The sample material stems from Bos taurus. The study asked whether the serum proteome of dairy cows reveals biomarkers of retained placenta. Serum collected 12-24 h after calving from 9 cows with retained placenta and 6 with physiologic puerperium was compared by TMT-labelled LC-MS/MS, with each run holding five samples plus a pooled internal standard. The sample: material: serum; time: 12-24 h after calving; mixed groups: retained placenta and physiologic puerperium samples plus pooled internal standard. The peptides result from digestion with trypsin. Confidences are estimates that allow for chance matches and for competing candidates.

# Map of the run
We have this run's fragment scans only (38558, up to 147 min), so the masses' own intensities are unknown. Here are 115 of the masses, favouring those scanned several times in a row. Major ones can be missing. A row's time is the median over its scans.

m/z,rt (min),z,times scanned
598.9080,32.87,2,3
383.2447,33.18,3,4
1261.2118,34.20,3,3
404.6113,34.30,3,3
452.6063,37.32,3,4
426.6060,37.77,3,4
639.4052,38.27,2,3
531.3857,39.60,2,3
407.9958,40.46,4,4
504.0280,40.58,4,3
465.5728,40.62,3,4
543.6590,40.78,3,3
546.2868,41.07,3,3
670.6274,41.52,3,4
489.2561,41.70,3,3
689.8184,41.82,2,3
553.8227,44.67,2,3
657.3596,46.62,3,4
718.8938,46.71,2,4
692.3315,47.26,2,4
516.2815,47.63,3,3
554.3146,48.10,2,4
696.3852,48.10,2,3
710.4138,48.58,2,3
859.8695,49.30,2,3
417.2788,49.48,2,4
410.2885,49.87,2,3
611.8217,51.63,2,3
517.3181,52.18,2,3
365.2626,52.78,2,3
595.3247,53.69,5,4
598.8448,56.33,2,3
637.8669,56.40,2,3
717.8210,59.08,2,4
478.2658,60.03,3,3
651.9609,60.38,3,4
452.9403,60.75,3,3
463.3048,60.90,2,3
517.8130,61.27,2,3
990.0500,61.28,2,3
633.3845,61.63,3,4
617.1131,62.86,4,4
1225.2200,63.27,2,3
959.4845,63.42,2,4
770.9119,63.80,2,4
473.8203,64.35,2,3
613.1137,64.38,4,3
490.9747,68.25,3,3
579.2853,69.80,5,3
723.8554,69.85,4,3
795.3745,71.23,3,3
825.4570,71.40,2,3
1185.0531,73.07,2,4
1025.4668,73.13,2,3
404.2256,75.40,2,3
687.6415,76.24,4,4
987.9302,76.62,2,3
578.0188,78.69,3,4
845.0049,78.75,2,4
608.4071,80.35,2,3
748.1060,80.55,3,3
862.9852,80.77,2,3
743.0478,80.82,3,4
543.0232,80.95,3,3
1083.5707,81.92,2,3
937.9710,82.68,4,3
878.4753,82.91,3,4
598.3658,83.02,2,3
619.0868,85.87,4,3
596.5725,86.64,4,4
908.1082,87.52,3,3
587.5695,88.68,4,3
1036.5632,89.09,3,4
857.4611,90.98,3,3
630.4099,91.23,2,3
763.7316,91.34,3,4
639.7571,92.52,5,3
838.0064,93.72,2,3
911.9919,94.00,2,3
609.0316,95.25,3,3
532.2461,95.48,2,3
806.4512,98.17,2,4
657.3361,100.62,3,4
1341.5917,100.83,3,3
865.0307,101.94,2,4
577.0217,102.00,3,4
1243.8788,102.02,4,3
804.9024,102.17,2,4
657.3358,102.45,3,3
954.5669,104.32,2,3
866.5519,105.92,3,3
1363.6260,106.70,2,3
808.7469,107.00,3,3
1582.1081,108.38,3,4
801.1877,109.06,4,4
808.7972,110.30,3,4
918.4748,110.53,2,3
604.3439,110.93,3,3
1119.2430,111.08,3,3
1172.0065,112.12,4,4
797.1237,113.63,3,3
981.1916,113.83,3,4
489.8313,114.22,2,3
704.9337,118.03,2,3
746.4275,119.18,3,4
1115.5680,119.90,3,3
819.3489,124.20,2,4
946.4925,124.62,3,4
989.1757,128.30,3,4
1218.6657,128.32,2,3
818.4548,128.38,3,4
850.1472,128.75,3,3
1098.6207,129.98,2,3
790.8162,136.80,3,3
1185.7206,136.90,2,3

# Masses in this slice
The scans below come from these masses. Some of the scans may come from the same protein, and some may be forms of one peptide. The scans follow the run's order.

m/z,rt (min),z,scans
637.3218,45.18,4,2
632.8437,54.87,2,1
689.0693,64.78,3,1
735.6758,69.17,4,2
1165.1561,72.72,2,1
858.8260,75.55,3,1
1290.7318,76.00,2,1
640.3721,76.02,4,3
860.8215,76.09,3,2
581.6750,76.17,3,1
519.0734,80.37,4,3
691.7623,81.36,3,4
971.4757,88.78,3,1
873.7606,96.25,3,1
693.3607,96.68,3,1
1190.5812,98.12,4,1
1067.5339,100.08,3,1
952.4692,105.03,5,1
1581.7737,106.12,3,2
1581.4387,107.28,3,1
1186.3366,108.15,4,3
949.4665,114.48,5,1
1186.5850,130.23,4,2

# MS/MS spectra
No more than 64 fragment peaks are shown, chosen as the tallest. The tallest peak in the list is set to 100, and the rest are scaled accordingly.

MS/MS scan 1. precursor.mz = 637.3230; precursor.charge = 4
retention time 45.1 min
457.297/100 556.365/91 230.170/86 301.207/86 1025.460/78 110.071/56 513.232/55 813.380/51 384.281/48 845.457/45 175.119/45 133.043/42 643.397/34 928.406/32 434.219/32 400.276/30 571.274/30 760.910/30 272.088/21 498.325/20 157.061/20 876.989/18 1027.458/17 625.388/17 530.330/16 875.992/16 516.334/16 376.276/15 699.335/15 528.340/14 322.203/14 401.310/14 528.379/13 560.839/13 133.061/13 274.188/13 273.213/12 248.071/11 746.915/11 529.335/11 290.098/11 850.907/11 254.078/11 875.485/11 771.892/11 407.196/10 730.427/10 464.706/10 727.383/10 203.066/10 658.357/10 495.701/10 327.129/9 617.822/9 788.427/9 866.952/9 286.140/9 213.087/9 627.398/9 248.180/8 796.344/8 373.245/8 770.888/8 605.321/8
Plausible peptides:
1. [TMT6plex]-AVGVSIDC[Carbamidomethyl]SK[TMT6plex]C[Carbamidomethyl]HN[Deamidated]QPC[Carbamidomethyl]VR [0.60]
2. [TMT6plex]-AVGVSIDC[Carbamidomethyl]SK[TMT6plex]C[Carbamidomethyl]HNQ[Deamidated]PC[Carbamidomethyl]VR [0.15]
3. [TMT6plex]-AVGVSIDC[Carbamidomethyl]SK[TMT6plex]C[Carbamidomethyl]HNQPC[Carbamidomethyl]VR picked at isotope +1 [0.10]
From: Ig-like domain-containing protein (A0AAA9T0J6)
Assigned peaks, assuming the first: b3 at 457.297, b4 at 556.365, whole tag at 230.170, b1 at 301.207, H immonium at 110.071, y1 at 175.119, C(cam) immonium at 133.043, b5 at 643.397, y3 at 434.219, b2 at 400.276, b5-H2O at 625.388, y2 at 274.188, a1 at 273.213

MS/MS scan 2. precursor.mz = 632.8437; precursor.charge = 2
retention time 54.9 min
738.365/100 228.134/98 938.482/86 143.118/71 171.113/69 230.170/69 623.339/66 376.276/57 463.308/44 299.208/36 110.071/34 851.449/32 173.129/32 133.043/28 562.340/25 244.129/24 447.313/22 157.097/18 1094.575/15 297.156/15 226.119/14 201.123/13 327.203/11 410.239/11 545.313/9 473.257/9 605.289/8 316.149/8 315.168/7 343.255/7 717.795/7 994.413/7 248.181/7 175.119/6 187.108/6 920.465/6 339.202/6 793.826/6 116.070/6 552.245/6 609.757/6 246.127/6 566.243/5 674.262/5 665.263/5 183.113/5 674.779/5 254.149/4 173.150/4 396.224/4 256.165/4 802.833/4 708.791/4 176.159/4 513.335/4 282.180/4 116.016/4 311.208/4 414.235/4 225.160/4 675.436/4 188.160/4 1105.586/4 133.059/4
Plausible peptides:
1. AVGVSIDC[Carbamidomethyl]SK[TMT6plex] [0.99]
From: Ig-like domain-containing protein (A0AAA9T0J6)
Assigned peaks: y4 at 738.365, b3 at 228.134, y6 at 938.482, a2 at 143.118, b2 at 171.113, whole tag at 230.170, y3 at 623.339, y1 at 376.276, y2 at 463.308, a4 at 299.208, y5 at 851.449, internal-SI-CO at 173.129, C(cam) immonium at 133.043, internal-GVS at 244.129, internal-VG at 157.097, y8 at 1094.575, internal-GVS-H2O at 226.119, internal-SI at 201.123, b4 at 327.203, internal-SID at 316.149, internal-VS at 187.108, y6-H2O at 920.465, internal-SI-H2O at 183.113, b5-H2O at 396.224, internal-VGV at 256.165, b5 at 414.235

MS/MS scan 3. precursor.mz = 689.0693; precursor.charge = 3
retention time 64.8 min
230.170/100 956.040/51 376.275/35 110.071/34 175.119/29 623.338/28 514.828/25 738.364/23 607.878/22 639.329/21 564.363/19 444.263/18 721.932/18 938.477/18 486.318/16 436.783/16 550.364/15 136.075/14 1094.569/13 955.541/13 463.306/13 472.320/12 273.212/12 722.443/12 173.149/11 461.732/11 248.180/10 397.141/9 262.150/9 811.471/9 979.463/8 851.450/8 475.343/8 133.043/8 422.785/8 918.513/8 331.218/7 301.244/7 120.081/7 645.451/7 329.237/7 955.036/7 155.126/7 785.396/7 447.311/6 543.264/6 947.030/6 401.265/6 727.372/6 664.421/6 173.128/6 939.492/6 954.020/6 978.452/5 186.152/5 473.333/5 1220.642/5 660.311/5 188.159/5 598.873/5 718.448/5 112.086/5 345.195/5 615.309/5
Compared with scan 2, this peptide measures about 800.51 Da heavier. Shared peaks include scan 2's y1, y2, y3, y4, y5, y6 and y8.
Plausible peptides:
1. [TMT6plex]-VDK[TMT6plex]AVGVSIDC[Carbamidomethyl]SK[TMT6plex] [0.99]
From: Ig-like domain-containing protein (A0AAA9T0J6)
Assigned peaks: whole tag at 230.170, y1 at 376.275, y3 at 623.338, b6 2+ at 514.828, y4 at 738.364, b8 2+ at 607.878, b7 2+ at 564.363, b2 at 444.263, b10 2+ at 721.932, y6 at 938.477, b5 2+ at 486.318, b4 2+ at 436.783, y8 at 1094.569, y2 at 463.306, y11 2+ at 811.471, y5 at 851.450, C(cam) immonium at 133.043, a1 at 301.244, b1 at 329.237, b3 2+ at 401.265, b9 2+ at 664.421, b8-H2O 2+ at 598.873

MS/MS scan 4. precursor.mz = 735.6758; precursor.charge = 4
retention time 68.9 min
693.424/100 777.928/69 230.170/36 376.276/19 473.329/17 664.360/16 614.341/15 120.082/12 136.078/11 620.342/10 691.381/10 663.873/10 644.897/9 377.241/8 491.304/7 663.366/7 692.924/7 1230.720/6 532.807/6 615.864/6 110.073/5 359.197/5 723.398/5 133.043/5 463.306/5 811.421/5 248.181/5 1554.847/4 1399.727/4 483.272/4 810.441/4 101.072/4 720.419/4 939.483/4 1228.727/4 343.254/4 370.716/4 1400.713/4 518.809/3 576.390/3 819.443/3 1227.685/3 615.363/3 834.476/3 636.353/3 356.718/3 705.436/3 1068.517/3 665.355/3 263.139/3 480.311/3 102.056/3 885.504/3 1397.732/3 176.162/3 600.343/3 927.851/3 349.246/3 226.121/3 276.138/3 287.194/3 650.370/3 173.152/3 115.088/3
Plausible peptides:
1. [TMT6plex]-GPAREPQVYVLDPPK[TMT6plex]EELSK[TMT6plex] [0.99]
From: Ig-like domain-containing protein (A0AAA9T0J6)
Assigned peaks: y8 2+ at 693.424, b12 2+ at 777.928, whole tag at 230.170, y1 at 376.276, b9 2+ at 614.341, Y immonium at 136.078, b10 2+ at 663.873, y7 2+ at 644.897, b8 2+ at 532.807, b5-NH3 at 723.398, y2 at 463.306, b12 at 1554.847, b7 2+ at 483.272, Q immonium at 101.072, b11 2+ at 720.419, b5 2+ at 370.716, y3 at 576.390, y5 at 834.476, y4 at 705.436, internal-VY at 263.139, E immonium at 102.056, b1 at 287.194

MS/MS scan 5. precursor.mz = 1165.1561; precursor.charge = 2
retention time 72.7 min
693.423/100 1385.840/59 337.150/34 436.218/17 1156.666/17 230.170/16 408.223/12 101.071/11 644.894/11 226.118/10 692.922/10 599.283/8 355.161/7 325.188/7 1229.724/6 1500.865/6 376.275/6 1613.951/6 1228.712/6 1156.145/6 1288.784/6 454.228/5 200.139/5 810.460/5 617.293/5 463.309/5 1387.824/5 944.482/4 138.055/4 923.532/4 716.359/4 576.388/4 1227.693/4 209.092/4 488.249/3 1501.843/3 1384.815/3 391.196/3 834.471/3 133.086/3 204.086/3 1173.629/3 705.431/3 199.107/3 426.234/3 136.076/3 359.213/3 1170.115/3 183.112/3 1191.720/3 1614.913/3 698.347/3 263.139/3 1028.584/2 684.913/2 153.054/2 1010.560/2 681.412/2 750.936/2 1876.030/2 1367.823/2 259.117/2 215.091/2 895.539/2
Against scan 4, this peptide measures about 610.38 Da lighter. Recurring here: scan 4's y1, y2, y3, y4, y5 and y8 2+. Moved by the same mass: that scan's b12 to 944.482 (b8 here).
Plausible peptides:
1. EPQVYVLDPPK[TMT6plex]EELSK[TMT6plex] [0.99]
From: Ig-like domain-containing protein (A0AAA9T0J6)
Assigned peaks: y8 2+ at 693.423, y8 at 1385.840, b3-H2O at 337.150, b4-H2O at 436.218, whole tag at 230.170, Q immonium at 101.071, internal-PQ at 226.118, b5-H2O at 599.283, b3 at 355.161, internal-PQV at 325.188, y9 at 1500.865, y1 at 376.275, y10 at 1613.951, prec-H2O 2+ at 1156.145, y7 at 1288.784, b4 at 454.228, internal-PPK[TMT6plex]EE at 810.460, b5 at 617.293, y2 at 463.309, b8 at 944.482, internal-PPK[TMT6plex]EEL at 923.532, b6 at 716.359, y3 at 576.388, b2-H2O at 209.092, internal-PQVY at 488.249, internal-QVY at 391.196, y5 at 834.471, y4 at 705.431, a2 at 199.107, a4 at 426.234, Y immonium at 136.076, y6 at 1191.720, b6-H2O at 698.347, internal-VY at 263.139, y8-NH3 2+ at 684.913, internal-PPK[TMT6plex]E at 681.412, y9 2+ at 750.936, y8-H2O at 1367.823

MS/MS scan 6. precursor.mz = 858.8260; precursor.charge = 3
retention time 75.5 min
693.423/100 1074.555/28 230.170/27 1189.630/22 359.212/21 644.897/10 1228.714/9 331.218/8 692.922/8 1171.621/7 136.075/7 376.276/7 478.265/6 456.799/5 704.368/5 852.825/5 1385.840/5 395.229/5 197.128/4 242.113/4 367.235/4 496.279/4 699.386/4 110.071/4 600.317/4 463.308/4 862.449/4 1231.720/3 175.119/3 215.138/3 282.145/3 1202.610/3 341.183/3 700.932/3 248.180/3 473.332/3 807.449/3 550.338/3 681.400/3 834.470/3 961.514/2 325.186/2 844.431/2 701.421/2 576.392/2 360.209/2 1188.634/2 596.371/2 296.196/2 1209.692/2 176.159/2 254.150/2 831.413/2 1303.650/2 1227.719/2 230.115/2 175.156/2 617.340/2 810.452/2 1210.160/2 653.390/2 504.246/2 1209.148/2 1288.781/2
Against scan 5, this peptide measures about 245.16 Da heavier. The peaks in common include scan 5's y1, y2, y3, y5, y7, y8 and y8 2+. Moved by the same mass: scan 5's b3 to 600.317, b4 to 699.386, b5 to 862.449, b6 to 961.514, b8 to 1189.630.
Plausible peptides:
1. [TMT6plex]-EP[Oxidation]QVYVLDPPK[TMT6plex]EELSK[TMT6plex] [0.75]
From: Ig-like domain-containing protein (A0AAA9T0J6), if the peptide is right
Assigned peaks: y8 2+ at 693.423, whole tag at 230.170, b8 at 1189.630, b1 at 359.212, y7 2+ at 644.897, a1 at 331.218, b8-H2O at 1171.621, Y immonium at 136.075, y1 at 376.276, prec-H2O 3+ at 852.825, y8 at 1385.840, internal-P[Oxidation]Q at 242.113, b4 at 699.386, b3 at 600.317, y2 at 463.308, b5 at 862.449, internal-P[Oxidation]QV at 341.183, y5 at 834.470, b6 at 961.514, y3 at 576.392, y6 2+ at 596.371, internal-PPK[TMT6plex]EE at 810.452, internal-P[Oxidation]QVY at 504.246, y7 at 1288.781

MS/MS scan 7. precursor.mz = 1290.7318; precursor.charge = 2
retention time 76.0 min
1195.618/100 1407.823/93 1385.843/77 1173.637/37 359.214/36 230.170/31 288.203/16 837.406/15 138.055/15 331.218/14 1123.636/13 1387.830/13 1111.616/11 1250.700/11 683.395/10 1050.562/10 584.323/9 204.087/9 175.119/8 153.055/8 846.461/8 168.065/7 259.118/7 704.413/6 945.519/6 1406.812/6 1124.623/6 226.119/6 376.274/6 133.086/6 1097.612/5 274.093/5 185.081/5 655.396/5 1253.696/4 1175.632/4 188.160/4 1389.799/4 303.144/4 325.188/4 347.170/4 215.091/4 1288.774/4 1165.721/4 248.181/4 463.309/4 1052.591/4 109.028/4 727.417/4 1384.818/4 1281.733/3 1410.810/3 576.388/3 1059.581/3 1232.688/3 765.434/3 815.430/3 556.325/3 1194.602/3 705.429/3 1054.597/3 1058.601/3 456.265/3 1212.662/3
Relative to scan 5, this peptide measures about 251.15 Da heavier. Shared peaks include that scan's y1, y2, y3, y4, y7 and y8. Moved by the same mass: scan 5's b8 to 1195.618.
Plausible peptides:
1. [TMT6plex]-EPQVYVLDPPK[TMT6plex]EELSK[TMT6plex] + a sodium ion in place of a proton (+21.982 Da) (site open) [0.90]
From: Ig-like domain-containing protein (A0AAA9T0J6)
Assigned peaks: b8 at 1195.618, y8 at 1385.843, b1 at 359.214, whole tag at 230.170, a1 at 331.218, y15 2+ at 1111.616, b4 at 683.395, b14-H2O 2+ at 1050.562, b3 at 584.323, b5 at 846.461, b6 at 945.519, internal-PQ at 226.119, y1 at 376.274, a4 at 655.396, internal-PQV at 325.188, y7 at 1288.774, y2 at 463.309, prec-H2O 2+ at 1281.733, y3 at 576.388, b14 2+ at 1059.581, a3 at 556.325, y4 at 705.429, y14-NH3 2+ at 1054.597, b7 at 1058.601, b2 at 456.265

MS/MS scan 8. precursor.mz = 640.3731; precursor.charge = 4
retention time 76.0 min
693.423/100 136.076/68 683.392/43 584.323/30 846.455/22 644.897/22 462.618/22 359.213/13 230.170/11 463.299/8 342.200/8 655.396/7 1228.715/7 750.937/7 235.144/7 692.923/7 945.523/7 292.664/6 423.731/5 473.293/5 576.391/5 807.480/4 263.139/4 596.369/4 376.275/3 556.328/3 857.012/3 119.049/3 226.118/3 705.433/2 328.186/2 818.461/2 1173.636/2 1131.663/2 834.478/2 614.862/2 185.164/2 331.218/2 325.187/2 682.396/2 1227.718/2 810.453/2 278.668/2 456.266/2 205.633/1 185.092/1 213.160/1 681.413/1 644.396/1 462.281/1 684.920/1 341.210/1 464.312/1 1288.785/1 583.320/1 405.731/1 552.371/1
Against scan 5, the neutral mass is about 229.17 Da heavier. Shared peaks include that scan's y1, y3, y4, y5, y7, y8 2+ and y9 2+. Moved by the same mass: that scan's b3 to 584.323, b4 to 683.392, b5 to 846.455, b6 to 945.523, b8 to 1173.636.
Plausible peptides:
1. [TMT6plex]-EPQVYVLDPPK[TMT6plex]EELSK[TMT6plex] [0.99]
From: Ig-like domain-containing protein (A0AAA9T0J6)
Assigned peaks: y8 2+ at 693.423, Y immonium at 136.076, b4 at 683.392, b3 at 584.323, b5 at 846.455, y7 2+ at 644.897, y8 3+ at 462.618, b1 at 359.213, whole tag at 230.170, a4 at 655.396, y9 2+ at 750.937, internal-VY-CO at 235.144, b6 at 945.523, y3 at 576.391, y10 2+ at 807.480, internal-VY at 263.139, y6 2+ at 596.369, y1 at 376.275, a3 at 556.328, y11 2+ at 857.012, internal-PQ at 226.118, y4 at 705.433, internal-VLD at 328.186, a5 at 818.461, b8 at 1173.636, y5 at 834.478, internal-VL-CO at 185.164, a1 at 331.218, internal-PQV at 325.187, internal-PPK[TMT6plex]EE at 810.453, b2 at 456.266, internal-VL at 213.160, internal-PPK[TMT6plex]E at 681.413, y7 at 1288.785, internal-PPK[TMT6plex] at 552.371

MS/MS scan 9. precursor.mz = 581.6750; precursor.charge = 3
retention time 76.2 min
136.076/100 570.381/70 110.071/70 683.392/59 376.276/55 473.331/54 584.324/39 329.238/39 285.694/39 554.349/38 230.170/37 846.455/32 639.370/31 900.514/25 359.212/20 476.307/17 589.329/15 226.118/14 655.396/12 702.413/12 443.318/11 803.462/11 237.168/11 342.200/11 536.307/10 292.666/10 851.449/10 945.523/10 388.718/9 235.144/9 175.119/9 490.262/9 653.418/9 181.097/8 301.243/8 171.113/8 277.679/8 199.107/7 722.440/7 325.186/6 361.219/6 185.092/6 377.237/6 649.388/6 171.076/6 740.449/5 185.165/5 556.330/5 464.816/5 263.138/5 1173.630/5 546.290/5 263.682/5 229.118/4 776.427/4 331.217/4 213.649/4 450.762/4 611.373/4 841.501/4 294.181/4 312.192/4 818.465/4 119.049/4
Compared with scan 8, the neutral mass is about 815.46 Da lighter. The peaks in common include scan 8's b1, b3, b4, b5, b6, b8 and y1. Shifted by that mass, divided by the ion's charge: that scan's y7 to 473.331 (y2 here), y7 2+ to 237.168 (y2 2+ here), y8 2+ to 285.694 (y3 2+ here).
Plausible peptides:
1. [TMT6plex]-EPQVYVLDPPK[TMT6plex] [0.99]
From: Ig-like domain-containing protein (A0AAA9T0J6)
Assigned peaks: Y immonium at 136.076, y3 at 570.381, b4 at 683.392, y1 at 376.276, y2 at 473.331, b3 at 584.324, y3 2+ at 285.694, whole tag at 230.170, b5 at 846.455, b1 at 359.212, internal-PQ at 226.118, a4 at 655.396, y2 2+ at 237.168, b6 at 945.523, internal-VY-CO at 235.144, internal-PQV at 325.186, a3 at 556.330, internal-VY at 263.138, b8 at 1173.630, internal-LD at 229.118, a1 at 331.217, a5 at 818.465
Likely interfering peptide: [TMT6plex]-VPQVSTPTLVEVSR (3+), giving y1 at 175.119, y3 at 361.219, y4 at 490.262, b3 at 554.349, y5 at 589.329, b4 at 653.418, y6 at 702.413, b5 at 740.449, y7 at 803.462, b6 at 841.501, y8 at 900.514

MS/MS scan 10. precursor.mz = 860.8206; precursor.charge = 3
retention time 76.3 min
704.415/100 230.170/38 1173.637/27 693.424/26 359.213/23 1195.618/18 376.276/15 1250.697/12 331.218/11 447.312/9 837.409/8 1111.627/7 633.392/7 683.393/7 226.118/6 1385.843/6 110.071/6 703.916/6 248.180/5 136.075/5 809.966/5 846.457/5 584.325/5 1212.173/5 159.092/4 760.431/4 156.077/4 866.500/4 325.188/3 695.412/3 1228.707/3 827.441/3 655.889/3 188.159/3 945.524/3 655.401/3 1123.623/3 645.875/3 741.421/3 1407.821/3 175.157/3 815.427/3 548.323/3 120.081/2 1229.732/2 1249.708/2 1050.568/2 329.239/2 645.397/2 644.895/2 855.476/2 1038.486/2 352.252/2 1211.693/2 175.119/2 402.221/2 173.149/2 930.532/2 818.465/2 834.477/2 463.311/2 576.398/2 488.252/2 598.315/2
Same neutral mass as scan 7, at another charge and at about the same time. A modification may sit on another residue here, which would move the fragments between the two sites. Recurring here: that scan's b3, b4, b5, b6, y1, y2, y3 and y15 2+.
Plausible peptides:
1. [TMT6plex]-EPQVYVLDPPK[TMT6plex]EELSK[TMT6plex] with a sodium ion in place of a proton (+21.982 Da) (unlocalised) [0.90]
From: Ig-like domain-containing protein (A0AAA9T0J6)
Assigned peaks: y8 2+ at 704.415, whole tag at 230.170, b8 at 1173.637, b1 at 359.213, y1 at 376.276, a1 at 331.218, y15 2+ at 1111.627, b4 at 683.393, internal-PQ at 226.118, Y immonium at 136.075, b5 at 846.457, b3 at 584.325, internal-PQV at 325.188, y8-H2O 2+ at 695.412, y7 2+ at 655.889, b6 at 945.524, a4 at 655.401, y15 3+ at 741.421, y8 at 1407.821, b14-H2O 2+ at 1050.568, y10 2+ at 818.465, y2 at 463.311, y3 at 576.398, internal-PQVY at 488.252

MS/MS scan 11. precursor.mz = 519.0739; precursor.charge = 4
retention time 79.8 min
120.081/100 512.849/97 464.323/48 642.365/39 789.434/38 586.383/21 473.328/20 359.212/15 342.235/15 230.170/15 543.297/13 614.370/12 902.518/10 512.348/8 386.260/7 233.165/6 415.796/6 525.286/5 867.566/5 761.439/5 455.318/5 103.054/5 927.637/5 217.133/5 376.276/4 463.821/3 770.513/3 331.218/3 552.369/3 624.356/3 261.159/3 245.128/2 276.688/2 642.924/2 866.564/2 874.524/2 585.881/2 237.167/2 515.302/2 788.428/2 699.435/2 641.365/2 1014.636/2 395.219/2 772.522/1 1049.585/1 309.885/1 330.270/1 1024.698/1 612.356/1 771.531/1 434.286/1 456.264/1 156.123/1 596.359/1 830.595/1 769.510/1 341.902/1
Plausible peptides:
1. [TMT6plex]-EPSVFIFPPK[TMT6plex]PK[TMT6plex] [0.99]
From: Ig-like domain-containing protein (A0AAA9T0J6)
Assigned peaks: F immonium at 120.081, y5 2+ at 512.849, y4 2+ at 464.323, b4 at 642.365, b5 at 789.434, y6 2+ at 586.383, y2 at 473.328, b1 at 359.212, y5 3+ at 342.235, whole tag at 230.170, b3 at 543.297, a4 at 614.370, b6 at 902.518, internal-FI-CO at 233.165, y3 2+ at 415.796, b3-H2O at 525.286, a5 at 761.439, y2-H2O at 455.318, y4 at 927.637, internal-FP-CO at 217.133, y1 at 376.276, a1 at 331.218, internal-PPK[TMT6plex] at 552.369, b4-H2O at 624.356, internal-FI at 261.159, internal-FP at 245.128, y7 2+ at 642.924, a6 at 874.524, y2 2+ at 237.167, a3 at 515.302, internal-FPPK[TMT6plex] at 699.435, b7 at 1049.585, y4 3+ at 309.885, y5 at 1024.698, b2 at 456.264

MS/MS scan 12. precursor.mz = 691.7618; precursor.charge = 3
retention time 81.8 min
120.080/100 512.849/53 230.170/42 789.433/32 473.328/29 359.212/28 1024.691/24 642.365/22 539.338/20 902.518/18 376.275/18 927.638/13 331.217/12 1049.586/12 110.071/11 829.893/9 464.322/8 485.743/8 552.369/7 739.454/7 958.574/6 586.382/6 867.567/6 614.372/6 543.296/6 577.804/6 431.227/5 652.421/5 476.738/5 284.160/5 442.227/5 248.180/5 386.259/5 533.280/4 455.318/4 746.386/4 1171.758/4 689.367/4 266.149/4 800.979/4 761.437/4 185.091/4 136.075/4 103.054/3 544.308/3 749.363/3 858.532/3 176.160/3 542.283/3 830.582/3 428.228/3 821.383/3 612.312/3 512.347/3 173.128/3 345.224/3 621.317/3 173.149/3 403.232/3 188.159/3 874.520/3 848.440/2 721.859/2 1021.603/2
The same neutral mass as scan 11, at another charge, but 2 min later. Shared peaks include that scan's b7, y1, y2, y4, y4 2+, y5, y5 2+ and y6 2+.
Plausible peptides:
1. [TMT6plex]-EPSVFIFPPK[TMT6plex]PK[TMT6plex] [0.99]
From: Ig-like domain-containing protein (A0AAA9T0J6)
Assigned peaks: F immonium at 120.080, y5 2+ at 512.849, whole tag at 230.170, b5 at 789.433, y2 at 473.328, b1 at 359.212, y5 at 1024.691, b4 at 642.365, b6 at 902.518, y1 at 376.275, y4 at 927.638, a1 at 331.217, b7 at 1049.586, y4 2+ at 464.322, internal-PPK[TMT6plex] at 552.369, y6 2+ at 586.382, a4 at 614.372, b3 at 543.296, internal-PSVF at 431.227, internal-PSV at 284.160, y2-H2O at 455.318, y6 at 1171.758, internal-PSV-H2O at 266.149, b10 2+ at 800.979, a5 at 761.437, internal-PS at 185.091, internal-PSVFI at 544.308, y3 at 830.582, a6 at 874.520

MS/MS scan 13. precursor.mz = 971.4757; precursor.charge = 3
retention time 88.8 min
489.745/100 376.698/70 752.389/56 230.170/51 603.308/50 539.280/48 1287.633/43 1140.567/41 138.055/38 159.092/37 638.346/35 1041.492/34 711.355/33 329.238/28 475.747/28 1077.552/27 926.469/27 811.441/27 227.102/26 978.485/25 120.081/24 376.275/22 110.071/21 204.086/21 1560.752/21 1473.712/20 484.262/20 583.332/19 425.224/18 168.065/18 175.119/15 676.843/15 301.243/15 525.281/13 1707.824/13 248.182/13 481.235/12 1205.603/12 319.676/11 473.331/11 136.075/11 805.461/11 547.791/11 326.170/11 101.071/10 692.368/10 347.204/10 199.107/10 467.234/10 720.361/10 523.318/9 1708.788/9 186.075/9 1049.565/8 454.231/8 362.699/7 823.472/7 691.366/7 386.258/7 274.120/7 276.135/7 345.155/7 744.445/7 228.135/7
Plausible peptides:
1. [TMT6plex]-VGHDNPEVQFSWFVDDVEVHTAR [0.99]
From: Ig-like domain-containing protein (A0AAA9T0J6)
Assigned peaks: b7 2+ at 489.745, b5 2+ at 376.698, b5 at 752.389, whole tag at 230.170, b9 2+ at 603.308, b8 2+ at 539.280, y11 at 1287.633, y10 at 1140.567, W immonium at 159.092, b4 at 638.346, y9 at 1041.492, b11-H2O 2+ at 711.355, b1 at 329.238, b8 at 1077.552, y8 at 926.469, y7 at 811.441, internal-PE at 227.102, b7 at 978.485, F immonium at 120.081, H immonium at 110.071, y13 at 1560.752, y12 at 1473.712, y4 at 484.262, y5 at 583.332, b6 2+ at 425.224, y1 at 175.119, b10 2+ at 676.843, a1 at 301.243, y14 at 1707.824, b7-NH3 2+ at 481.235, b9 at 1205.603, b4 2+ at 319.676, internal-PEV at 326.170, Q immonium at 101.071, y3 at 347.204, internal-PE-CO at 199.107, y4-NH3 at 467.234, b11 2+ at 720.361, b3 at 523.318, internal-PEVQ at 454.231, b2 at 386.258, internal-SW at 274.120, internal-QF at 276.135, internal-VQ at 228.135

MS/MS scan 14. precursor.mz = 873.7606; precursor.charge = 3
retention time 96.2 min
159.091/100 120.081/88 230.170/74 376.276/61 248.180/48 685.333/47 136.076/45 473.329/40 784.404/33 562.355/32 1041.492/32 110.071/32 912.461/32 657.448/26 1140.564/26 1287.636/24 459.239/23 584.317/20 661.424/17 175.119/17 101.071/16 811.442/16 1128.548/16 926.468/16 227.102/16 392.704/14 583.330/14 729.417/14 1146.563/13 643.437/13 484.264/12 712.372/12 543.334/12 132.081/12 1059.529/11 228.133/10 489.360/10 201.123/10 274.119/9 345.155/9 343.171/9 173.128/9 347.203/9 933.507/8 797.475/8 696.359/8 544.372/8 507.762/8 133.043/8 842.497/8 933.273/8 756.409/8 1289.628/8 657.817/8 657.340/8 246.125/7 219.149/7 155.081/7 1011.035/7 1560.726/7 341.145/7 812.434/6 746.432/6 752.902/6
Relative to scan 13, this peptide measures about 293.15 Da lighter. Shared peaks include that scan's y3, y4, y5, y7, y8, y9, y10 and y11. Shifted by that mass: scan 13's b5 to 459.239 (b2 here), b7 to 685.333 (b4 here), b8 to 784.404 (b5 here), b9 to 912.461 (b6 here).
Plausible peptides:
1. [TMT6plex]-DNPEVQFSWFVDDVEVHTAR [0.99]
From: Ig-like domain-containing protein (A0AAA9T0J6)
Assigned peaks: W immonium at 159.091, F immonium at 120.081, whole tag at 230.170, b4 at 685.333, b5 at 784.404, y9 at 1041.492, H immonium at 110.071, b6 at 912.461, y10 at 1140.564, y11 at 1287.636, b2 at 459.239, y1 at 175.119, Q immonium at 101.071, y7 at 811.442, b8-H2O at 1128.548, y8 at 926.468, internal-PE at 227.102, y5 at 583.330, b8 at 1146.563, y4 at 484.264, y6 at 712.372, b7 at 1059.529, internal-VQ at 228.133, internal-SW at 274.119, y3 at 347.203, a5 at 756.409, a4 at 657.340, internal-SW-CO at 246.125, internal-NPE at 341.145

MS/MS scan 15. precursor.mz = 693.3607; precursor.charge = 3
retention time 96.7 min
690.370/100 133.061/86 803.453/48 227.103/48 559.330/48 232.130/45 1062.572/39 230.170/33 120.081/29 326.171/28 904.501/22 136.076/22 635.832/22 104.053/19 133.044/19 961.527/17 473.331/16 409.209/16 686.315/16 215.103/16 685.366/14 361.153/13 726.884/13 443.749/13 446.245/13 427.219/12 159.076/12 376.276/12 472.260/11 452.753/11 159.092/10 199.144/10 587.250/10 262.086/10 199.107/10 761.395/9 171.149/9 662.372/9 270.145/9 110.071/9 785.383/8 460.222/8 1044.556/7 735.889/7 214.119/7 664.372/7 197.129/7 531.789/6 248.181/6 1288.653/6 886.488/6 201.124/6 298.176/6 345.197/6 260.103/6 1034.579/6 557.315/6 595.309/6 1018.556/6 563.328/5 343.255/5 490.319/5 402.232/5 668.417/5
Plausible peptides:
1. [TMT6plex]-DTLMITGTPEVTC[Carbamidomethyl]VVVN [0.99]
From: Ig-like domain-containing protein (A0AAA9T0J6)
Assigned peaks: b4 at 690.370, y1 at 133.061, b5 at 803.453, internal-PE at 227.103, b3 at 559.330, y2 at 232.130, b8 at 1062.572, whole tag at 230.170, internal-PEV at 326.171, b6 at 904.501, M immonium at 104.053, C(cam) immonium at 133.044, b7 at 961.527, internal-PEVTC[Carbamidomethyl]V at 686.315, y2-NH3 at 215.103, internal-VTC[Carbamidomethyl] at 361.153, b2 at 446.245, internal-TPEV at 427.219, internal-TG at 159.076, internal-VV at 199.144, internal-PEVTC[Carbamidomethyl] at 587.250, internal-TC[Carbamidomethyl] at 262.086, internal-TP at 199.107, internal-VV-CO at 171.149, a4 at 662.372, internal-VTC[Carbamidomethyl]V at 460.222, b8-H2O at 1044.556, y2-H2O at 214.119, b6-H2O at 886.488, internal-VT at 201.124, b1 at 345.197, a8 at 1034.579

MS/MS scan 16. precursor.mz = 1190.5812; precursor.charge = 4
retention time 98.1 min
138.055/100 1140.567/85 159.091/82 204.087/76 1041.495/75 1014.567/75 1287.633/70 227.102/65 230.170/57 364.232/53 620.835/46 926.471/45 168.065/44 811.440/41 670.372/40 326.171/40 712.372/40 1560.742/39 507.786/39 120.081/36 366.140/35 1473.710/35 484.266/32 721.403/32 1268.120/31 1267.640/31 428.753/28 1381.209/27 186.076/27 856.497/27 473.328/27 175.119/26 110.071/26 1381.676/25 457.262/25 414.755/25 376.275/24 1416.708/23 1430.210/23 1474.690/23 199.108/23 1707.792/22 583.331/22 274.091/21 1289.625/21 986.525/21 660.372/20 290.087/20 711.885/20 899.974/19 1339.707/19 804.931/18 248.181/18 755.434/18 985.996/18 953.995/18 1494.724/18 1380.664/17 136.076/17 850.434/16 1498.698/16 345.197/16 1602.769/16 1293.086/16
Plausible peptides:
1. [TMT6plex]-DTLM[Oxidation]ITGTPEVTC[Carbamidomethyl]VVVNVGHDNPEVQFSWFVDDVEVHTAR picked at isotope +1 [0.40]
2. [TMT6plex]-DTLM[Oxidation]ITGTPEVTC[Carbamidomethyl]VVVNVGHDN[Deamidated]PEVQFSWFVDDVEVHTAR [0.30]
3. [TMT6plex]-DTLM[Oxidation]ITGTPEVTC[Carbamidomethyl]VVVN[Deamidated]VGHDNPEVQFSWFVDDVEVHTAR [0.10]
4. [TMT6plex]-DTLM[Oxidation]ITGTPEVTC[Carbamidomethyl]VVVNVGHDNPEVQ[Deamidated]FSWFVDDVEVHTAR [0.05]
From: Ig-like domain-containing protein (A0AAA9T0J6)
Assigned peaks, assuming the first: y10 at 1140.567, W immonium at 159.091, y9 at 1041.495, b8-CH4SO at 1014.567, y11 at 1287.633, whole tag at 230.170, y8 at 926.471, y7 at 811.440, internal-PEV at 326.171, y6 at 712.372, y13 at 1560.742, F immonium at 120.081, y12 at 1473.710, y4 at 484.266, b6-CH4SO at 856.497, y1 at 175.119, H immonium at 110.071, y5 at 583.331, b1 at 345.197

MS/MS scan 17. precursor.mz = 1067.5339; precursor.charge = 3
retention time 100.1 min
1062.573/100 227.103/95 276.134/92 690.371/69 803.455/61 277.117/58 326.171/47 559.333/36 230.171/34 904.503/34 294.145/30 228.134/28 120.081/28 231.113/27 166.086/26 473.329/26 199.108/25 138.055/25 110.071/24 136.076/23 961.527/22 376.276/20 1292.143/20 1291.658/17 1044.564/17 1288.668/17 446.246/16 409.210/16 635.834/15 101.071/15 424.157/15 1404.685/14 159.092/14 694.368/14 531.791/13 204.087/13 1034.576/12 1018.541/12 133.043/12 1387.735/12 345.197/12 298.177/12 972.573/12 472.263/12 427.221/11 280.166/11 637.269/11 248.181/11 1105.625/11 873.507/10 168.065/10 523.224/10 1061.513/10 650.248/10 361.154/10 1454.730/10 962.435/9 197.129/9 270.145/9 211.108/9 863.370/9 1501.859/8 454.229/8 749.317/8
Against scan 15, this peptide measures about 1122.52 Da heavier. The peaks in common include that scan's b1, b2, b3, b4, b5, b6, b7 and b8.
Plausible peptides:
1. [TMT6plex]-DTLMITGTPEVTC[Carbamidomethyl]VVVNVGHDNPEVQF [0.99]
From: Ig-like domain-containing protein (A0AAA9T0J6)
Assigned peaks: b8 at 1062.573, internal-PE at 227.103, y2-H2O at 276.134, b4 at 690.371, b5 at 803.455, y2-NH3 at 277.117, internal-PEV at 326.171, b3 at 559.333, whole tag at 230.171, b6 at 904.503, y2 at 294.145, internal-VQ at 228.134, F immonium at 120.081, y1 at 166.086, internal-TP at 199.108, H immonium at 110.071, b7 at 961.527, b22 2+ at 1291.658, b8-H2O at 1044.564, b10 at 1288.668, b2 at 446.246, Q immonium at 101.071, internal-GHDN at 424.157, b24 2+ at 1404.685, a8 at 1034.576, C(cam) immonium at 133.043, b11 at 1387.735, b1 at 345.197, internal-TPEV at 427.221, internal-VTC[Carbamidomethyl] at 361.154, internal-PEVQ at 454.229

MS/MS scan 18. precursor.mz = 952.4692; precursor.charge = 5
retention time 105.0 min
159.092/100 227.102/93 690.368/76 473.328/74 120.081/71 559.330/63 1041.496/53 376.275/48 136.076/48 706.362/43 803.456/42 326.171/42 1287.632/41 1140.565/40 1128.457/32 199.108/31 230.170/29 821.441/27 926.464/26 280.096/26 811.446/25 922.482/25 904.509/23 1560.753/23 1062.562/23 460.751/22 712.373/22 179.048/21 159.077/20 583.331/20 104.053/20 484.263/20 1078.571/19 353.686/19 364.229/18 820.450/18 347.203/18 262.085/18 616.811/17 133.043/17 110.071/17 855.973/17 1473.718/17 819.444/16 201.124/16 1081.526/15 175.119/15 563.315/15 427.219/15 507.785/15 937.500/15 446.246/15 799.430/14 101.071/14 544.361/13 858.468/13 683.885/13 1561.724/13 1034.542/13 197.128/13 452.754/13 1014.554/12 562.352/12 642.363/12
Relative to scan 13, the neutral mass is about 1845.90 Da heavier. The peaks in common include scan 13's y5, y7, y8, y9, y10, y11, y12 and y13.
Plausible peptides:
1. [TMT6plex]-DTLM[Oxidation]ITGTPEVTC[Carbamidomethyl]VVVNVGHDNPEVQFSWFVDDVEVHTAR [0.85]
From: Ig-like domain-containing protein (A0AAA9T0J6)
Assigned peaks: W immonium at 159.092, F immonium at 120.081, b3 at 559.330, y9 at 1041.496, b4 at 706.362, internal-PEV at 326.171, y11 at 1287.632, y10 at 1140.565, whole tag at 230.170, y8 at 926.464, y7 at 811.446, y13 at 1560.753, y6 at 712.373, y5 at 583.331, M immonium at 104.053, y4 at 484.263, b8 at 1078.571, y3 at 347.203, C(cam) immonium at 133.043, H immonium at 110.071, y12 at 1473.718, b5 at 819.444, y1 at 175.119, internal-TPEV at 427.219, b2 at 446.246, Q immonium at 101.071, b4-CH4SO at 642.363

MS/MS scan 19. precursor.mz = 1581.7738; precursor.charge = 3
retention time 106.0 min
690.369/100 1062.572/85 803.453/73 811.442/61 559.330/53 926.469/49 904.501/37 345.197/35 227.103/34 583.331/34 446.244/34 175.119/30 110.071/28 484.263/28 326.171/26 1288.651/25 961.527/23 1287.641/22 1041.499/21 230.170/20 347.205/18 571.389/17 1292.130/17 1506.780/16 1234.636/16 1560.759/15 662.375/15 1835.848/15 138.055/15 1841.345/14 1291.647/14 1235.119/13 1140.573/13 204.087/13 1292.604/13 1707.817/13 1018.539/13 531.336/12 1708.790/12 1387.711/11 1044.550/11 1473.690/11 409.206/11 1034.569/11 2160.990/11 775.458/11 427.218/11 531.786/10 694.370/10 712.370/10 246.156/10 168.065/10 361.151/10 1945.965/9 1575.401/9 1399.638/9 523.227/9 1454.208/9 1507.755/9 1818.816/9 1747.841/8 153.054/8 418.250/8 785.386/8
Plausible peptides:
1. [TMT6plex]-DTLMITGTPEVTC[Carbamidomethyl]VVVN[Deamidated]VGHDNPEVQFSWFVDDVEVHTAR [0.45]
2. [TMT6plex]-DTLMITGTPEVTC[Carbamidomethyl]VVVNVGHDNPEVQFSWFVDDVEVHTAR picked at isotope +1 [0.45]
From: Ig-like domain-containing protein (A0AAA9T0J6)
Assigned peaks, assuming the first: b4 at 690.369, b8 at 1062.572, b5 at 803.453, y7 at 811.442, b3 at 559.330, y8 at 926.469, b6 at 904.501, b1 at 345.197, internal-PE at 227.103, y5 at 583.331, b2 at 446.244, y1 at 175.119, H immonium at 110.071, y4 at 484.263, internal-PEV at 326.171, b10 at 1288.651, b7 at 961.527, y11 at 1287.641, y9 at 1041.499, whole tag at 230.170, y3 at 347.205, b22 2+ at 1292.130, y13 at 1560.759, a4 at 662.375, y15 at 1835.848, y32 2+ at 1841.345, b21 2+ at 1235.119, y10 at 1140.573, y22 2+ at 1292.604, y14 at 1707.817, a3 at 531.336, b11 at 1387.711, b8-H2O at 1044.550, y12 at 1473.690, a8 at 1034.569, a5 at 775.458, internal-TPEV at 427.218, y6-H2O at 694.370, y6 at 712.370, y2 at 246.156, internal-VTC[Carbamidomethyl] at 361.151, y24 2+ at 1399.638, y15-NH3 at 1818.816, a2 at 418.250

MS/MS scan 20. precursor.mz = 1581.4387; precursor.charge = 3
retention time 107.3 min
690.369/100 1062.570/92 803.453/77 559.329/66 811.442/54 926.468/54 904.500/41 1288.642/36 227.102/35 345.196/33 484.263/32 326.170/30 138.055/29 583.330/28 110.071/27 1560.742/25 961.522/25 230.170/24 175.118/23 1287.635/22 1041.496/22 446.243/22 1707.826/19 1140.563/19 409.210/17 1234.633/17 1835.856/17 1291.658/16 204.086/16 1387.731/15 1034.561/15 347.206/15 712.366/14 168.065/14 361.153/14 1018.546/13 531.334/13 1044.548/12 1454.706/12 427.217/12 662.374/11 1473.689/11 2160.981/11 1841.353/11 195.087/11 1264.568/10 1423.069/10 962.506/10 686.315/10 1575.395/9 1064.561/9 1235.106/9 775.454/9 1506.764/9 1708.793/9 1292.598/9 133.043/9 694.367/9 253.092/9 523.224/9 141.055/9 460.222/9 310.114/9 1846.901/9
Relative to scan 18, the neutral mass is about 16.02 Da lighter. The peaks in common include scan 18's y5, y6, y7, y8, y9, y10, y11 and y13. Shifted by that mass: that scan's b8 to 1062.570.
Plausible peptides:
1. [TMT6plex]-DTLMITGTPEVTC[Carbamidomethyl]VVVNVGHDNPEVQFSWFVDDVEVHTAR [0.99]
From: Ig-like domain-containing protein (A0AAA9T0J6)
Assigned peaks: b4 at 690.369, b8 at 1062.570, b5 at 803.453, b3 at 559.329, y7 at 811.442, y8 at 926.468, b6 at 904.500, internal-PE at 227.102, b1 at 345.196, y4 at 484.263, internal-PEV at 326.170, y5 at 583.330, H immonium at 110.071, y13 at 1560.742, b7 at 961.522, whole tag at 230.170, y1 at 175.118, y11 at 1287.635, y9 at 1041.496, b2 at 446.243, y14 at 1707.826, y10 at 1140.563, b21 2+ at 1234.633, y15 at 1835.856, b11 at 1387.731, y3 at 347.206, y6 at 712.366, internal-VTC[Carbamidomethyl] at 361.153, a3 at 531.334, b8-H2O at 1044.548, internal-TPEV at 427.217, a4 at 662.374, internal-GH at 195.087, internal-PEVTC[Carbamidomethyl]V at 686.315, a5 at 775.454, y22 2+ at 1292.598, C(cam) immonium at 133.043, y6-H2O at 694.367, internal-HD at 253.092, internal-VTC[Carbamidomethyl]V at 460.222, internal-GHD at 310.114

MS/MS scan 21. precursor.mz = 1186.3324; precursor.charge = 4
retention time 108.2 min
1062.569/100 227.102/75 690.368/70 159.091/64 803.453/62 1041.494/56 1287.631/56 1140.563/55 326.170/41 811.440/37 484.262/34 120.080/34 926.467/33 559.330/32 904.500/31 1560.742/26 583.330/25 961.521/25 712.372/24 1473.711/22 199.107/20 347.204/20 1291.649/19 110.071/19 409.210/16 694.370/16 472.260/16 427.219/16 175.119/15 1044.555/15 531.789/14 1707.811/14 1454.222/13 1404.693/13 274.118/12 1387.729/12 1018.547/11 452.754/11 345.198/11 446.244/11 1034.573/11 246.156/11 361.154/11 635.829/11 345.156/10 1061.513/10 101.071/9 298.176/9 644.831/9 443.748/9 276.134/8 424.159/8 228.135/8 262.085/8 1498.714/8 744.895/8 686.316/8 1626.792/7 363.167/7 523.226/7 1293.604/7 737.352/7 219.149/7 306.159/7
Same neutral mass as scan 20, in a different charge state. Shared peaks include scan 20's y6, y7, y8, y9, y10, y11, y13 and y14.
Plausible peptides:
1. [TMT6plex]-DTLMITGTPEVTC[Carbamidomethyl]VVVNVGHDNPEVQFSWFVDDVEVHTAR [0.99]
From: Ig-like domain-containing protein (A0AAA9T0J6)
Assigned peaks: b8 at 1062.569, internal-PE at 227.102, b4 at 690.368, W immonium at 159.091, b5 at 803.453, y9 at 1041.494, y11 at 1287.631, y10 at 1140.563, internal-PEV at 326.170, y7 at 811.440, y4 at 484.262, F immonium at 120.080, y8 at 926.467, b3 at 559.330, b6 at 904.500, y13 at 1560.742, y5 at 583.330, b7 at 961.521, y6 at 712.372, y12 at 1473.711, internal-TP at 199.107, y3 at 347.204, b22 2+ at 1291.649, H immonium at 110.071, internal-TPEV at 427.219, y1 at 175.119, b8-H2O at 1044.555, y14 at 1707.811, b25 2+ at 1454.222, b24 2+ at 1404.693, internal-SW at 274.118, b11 at 1387.729, b1 at 345.198, b2 at 446.244, a8 at 1034.573, y2 at 246.156, internal-VTC[Carbamidomethyl] at 361.154, internal-QFS-H2O at 345.156, Q immonium at 101.071, internal-QF at 276.134, internal-GHDN at 424.159, internal-VQ at 228.135, internal-TC[Carbamidomethyl] at 262.085, internal-PEVTC[Carbamidomethyl]V at 686.316, b28-NH3 2+ at 1626.792, internal-QFS at 363.167, y12 2+ at 737.352

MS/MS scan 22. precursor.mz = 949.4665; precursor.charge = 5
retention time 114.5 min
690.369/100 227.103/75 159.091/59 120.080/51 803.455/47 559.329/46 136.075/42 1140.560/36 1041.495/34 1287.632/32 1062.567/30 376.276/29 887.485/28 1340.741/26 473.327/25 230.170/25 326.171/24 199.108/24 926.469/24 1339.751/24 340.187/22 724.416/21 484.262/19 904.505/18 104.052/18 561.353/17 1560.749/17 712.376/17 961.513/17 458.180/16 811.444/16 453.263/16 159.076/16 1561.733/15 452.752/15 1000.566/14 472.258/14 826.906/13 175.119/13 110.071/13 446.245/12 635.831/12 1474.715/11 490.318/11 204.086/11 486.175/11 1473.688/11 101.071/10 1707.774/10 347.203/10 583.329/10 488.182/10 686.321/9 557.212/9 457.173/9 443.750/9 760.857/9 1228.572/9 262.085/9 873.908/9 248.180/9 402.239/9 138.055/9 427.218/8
Plausible peptides:
1. [TMT6plex]-DTLMITGTPEVTC[Carbamidomethyl]VVVNVGHDNPEVQFSWFVDDVEVHTAR picked at isotope +1 [0.55]
2. [TMT6plex]-DTLMITGTPEVTC[Carbamidomethyl]VVVN[Deamidated]VGHDNPEVQFSWFVDDVEVHTAR [0.20]
3. [TMT6plex]-DTLMITGTPEVTC[Carbamidomethyl]VVVNVGHDN[Deamidated]PEVQFSWFVDDVEVHTAR [0.10]
From: Ig-like domain-containing protein (A0AAA9T0J6)
Assigned peaks, assuming the first: b4 at 690.369, internal-PE at 227.103, W immonium at 159.091, F immonium at 120.080, b5 at 803.455, b3 at 559.329, y10 at 1140.560, y9 at 1041.495, y11 at 1287.632, b8 at 1062.567, whole tag at 230.170, internal-PEV at 326.171, internal-TP at 199.108, y8 at 926.469, y4 at 484.262, b6 at 904.505, M immonium at 104.052, y13 at 1560.749, y6 at 712.376, b7 at 961.513, y7 at 811.444, internal-TG at 159.076, y1 at 175.119, H immonium at 110.071, b2 at 446.245, Q immonium at 101.071, y3 at 347.203, y5 at 583.329, internal-PEVTC[Carbamidomethyl]V at 686.321, internal-TC[Carbamidomethyl] at 262.085, internal-TPEV at 427.218

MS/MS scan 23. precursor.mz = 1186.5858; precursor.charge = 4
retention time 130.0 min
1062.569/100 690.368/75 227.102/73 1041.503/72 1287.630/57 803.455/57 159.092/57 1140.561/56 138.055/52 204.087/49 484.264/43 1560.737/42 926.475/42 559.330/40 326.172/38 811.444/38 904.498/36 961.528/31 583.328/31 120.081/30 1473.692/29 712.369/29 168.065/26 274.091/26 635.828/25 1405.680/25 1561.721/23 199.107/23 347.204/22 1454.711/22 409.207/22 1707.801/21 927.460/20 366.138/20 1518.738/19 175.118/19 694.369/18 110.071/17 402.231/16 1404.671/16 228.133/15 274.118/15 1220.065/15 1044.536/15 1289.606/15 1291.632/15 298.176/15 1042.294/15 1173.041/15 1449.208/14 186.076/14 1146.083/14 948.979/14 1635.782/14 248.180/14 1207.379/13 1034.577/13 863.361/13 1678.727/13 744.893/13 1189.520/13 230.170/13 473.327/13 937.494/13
Plausible peptides:
1. [TMT6plex]-DTLMITGTPEVTC[Carbamidomethyl]VVVNVGHDNPEVQFSWFVDDVEVHTAR picked at isotope +1 [0.75]
2. [TMT6plex]-DTLMITGTPEVTC[Carbamidomethyl]VVVN[Deamidated]VGHDNPEVQFSWFVDDVEVHTAR [0.05]
From: Ig-like domain-containing protein (A0AAA9T0J6), if the peptide is right
Assigned peaks, assuming the first: b8 at 1062.569, b4 at 690.368, internal-PE at 227.102, y9 at 1041.503, y11 at 1287.630, b5 at 803.455, W immonium at 159.092, y10 at 1140.561, y4 at 484.264, y13 at 1560.737, y8 at 926.475, b3 at 559.330, internal-PEV at 326.172, y7 at 811.444, b6 at 904.498, b7 at 961.528, y5 at 583.328, F immonium at 120.081, y12 at 1473.692, y6 at 712.369, internal-TP at 199.107, y3 at 347.204, y14 at 1707.801, y1 at 175.118, y6-H2O at 694.369, H immonium at 110.071, b24 2+ at 1404.671, internal-VQ at 228.133, internal-SW at 274.118, b22 2+ at 1291.632, a8 at 1034.577, whole tag at 230.170

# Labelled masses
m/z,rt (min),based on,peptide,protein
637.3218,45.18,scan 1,[TMT6plex]-AVGVSIDC[Carbamidomethyl]SK[TMT6plex]C[Carbamidomethyl]HN[Deamidated]QPC[Carbamidomethyl]VR (uncertain),Ig-like domain-containing protein (A0AAA9T0J6)
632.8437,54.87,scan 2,AVGVSIDC[Carbamidomethyl]SK[TMT6plex],Ig-like domain-containing protein (A0AAA9T0J6)
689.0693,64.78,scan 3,[TMT6plex]-VDK[TMT6plex]AVGVSIDC[Carbamidomethyl]SK[TMT6plex],Ig-like domain-containing protein (A0AAA9T0J6)
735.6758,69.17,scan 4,[TMT6plex]-GPAREPQVYVLDPPK[TMT6plex]EELSK[TMT6plex],Ig-like domain-containing protein (A0AAA9T0J6)
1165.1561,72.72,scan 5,EPQVYVLDPPK[TMT6plex]EELSK[TMT6plex],Ig-like domain-containing protein (A0AAA9T0J6)
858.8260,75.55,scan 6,[TMT6plex]-EP[Oxidation]QVYVLDPPK[TMT6plex]EELSK[TMT6plex] (uncertain),"Ig-like domain-containing protein (A0AAA9T0J6), if the peptide is right"
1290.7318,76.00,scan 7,"[TMT6plex]-EPQVYVLDPPK[TMT6plex]EELSK[TMT6plex], carrying a sodium ion in place of a proton (+21.982 Da) at an undetermined site",Ig-like domain-containing protein (A0AAA9T0J6)
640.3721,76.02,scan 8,[TMT6plex]-EPQVYVLDPPK[TMT6plex]EELSK[TMT6plex],Ig-like domain-containing protein (A0AAA9T0J6)
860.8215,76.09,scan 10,[TMT6plex]-EPQVYVLDPPK[TMT6plex]EELSK[TMT6plex] + a sodium ion in place of a proton (+21.982 Da) (site open),Ig-like domain-containing protein (A0AAA9T0J6)
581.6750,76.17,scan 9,[TMT6plex]-EPQVYVLDPPK[TMT6plex],Ig-like domain-containing protein (A0AAA9T0J6)
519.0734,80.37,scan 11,[TMT6plex]-EPSVFIFPPK[TMT6plex]PK[TMT6plex],Ig-like domain-containing protein (A0AAA9T0J6)
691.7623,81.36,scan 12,[TMT6plex]-EPSVFIFPPK[TMT6plex]PK[TMT6plex],Ig-like domain-containing protein (A0AAA9T0J6)
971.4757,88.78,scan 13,[TMT6plex]-VGHDNPEVQFSWFVDDVEVHTAR,Ig-like domain-containing protein (A0AAA9T0J6)
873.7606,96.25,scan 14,[TMT6plex]-DNPEVQFSWFVDDVEVHTAR,Ig-like domain-containing protein (A0AAA9T0J6)
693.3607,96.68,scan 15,[TMT6plex]-DTLMITGTPEVTC[Carbamidomethyl]VVVN,Ig-like domain-containing protein (A0AAA9T0J6)
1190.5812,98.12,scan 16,[TMT6plex]-DTLM[Oxidation]ITGTPEVTC[Carbamidomethyl]VVVNVGHDNPEVQFSWFVDDVEVHTAR picked at isotope +1 (modification uncertain),Ig-like domain-containing protein (A0AAA9T0J6)
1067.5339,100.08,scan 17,[TMT6plex]-DTLMITGTPEVTC[Carbamidomethyl]VVVNVGHDNPEVQF,Ig-like domain-containing protein (A0AAA9T0J6)
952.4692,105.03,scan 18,[TMT6plex]-DTLM[Oxidation]ITGTPEVTC[Carbamidomethyl]VVVNVGHDNPEVQFSWFVDDVEVHTAR,Ig-like domain-containing protein (A0AAA9T0J6)
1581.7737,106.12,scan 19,[TMT6plex]-DTLMITGTPEVTC[Carbamidomethyl]VVVN[Deamidated]VGHDNPEVQFSWFVDDVEVHTAR (uncertain),Ig-like domain-containing protein (A0AAA9T0J6)
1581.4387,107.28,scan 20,[TMT6plex]-DTLMITGTPEVTC[Carbamidomethyl]VVVNVGHDNPEVQFSWFVDDVEVHTAR,Ig-like domain-containing protein (A0AAA9T0J6)
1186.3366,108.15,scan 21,[TMT6plex]-DTLMITGTPEVTC[Carbamidomethyl]VVVNVGHDNPEVQFSWFVDDVEVHTAR,Ig-like domain-containing protein (A0AAA9T0J6)
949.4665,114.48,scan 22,[TMT6plex]-DTLMITGTPEVTC[Carbamidomethyl]VVVNVGHDNPEVQFSWFVDDVEVHTAR picked at isotope +1 (modification uncertain),Ig-like domain-containing protein (A0AAA9T0J6)
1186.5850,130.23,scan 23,[TMT6plex]-DTLMITGTPEVTC[Carbamidomethyl]VVVNVGHDNPEVQFSWFVDDVEVHTAR picked at isotope +1 (uncertain),"Ig-like domain-containing protein (A0AAA9T0J6), if the peptide is right"

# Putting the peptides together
- Scans 1, 2, 3, 4, 5, 7, 8, 9, 10, 11, 12, 13, 14, 15, 16, 17, 18, 19, 20, 21 and 22: 12 peptides of Ig-like domain-containing protein (A0AAA9T0J6). These scans cover residues 61-133 and 186-205 of its 364 residues. Scans 6 and 23 may belong here too.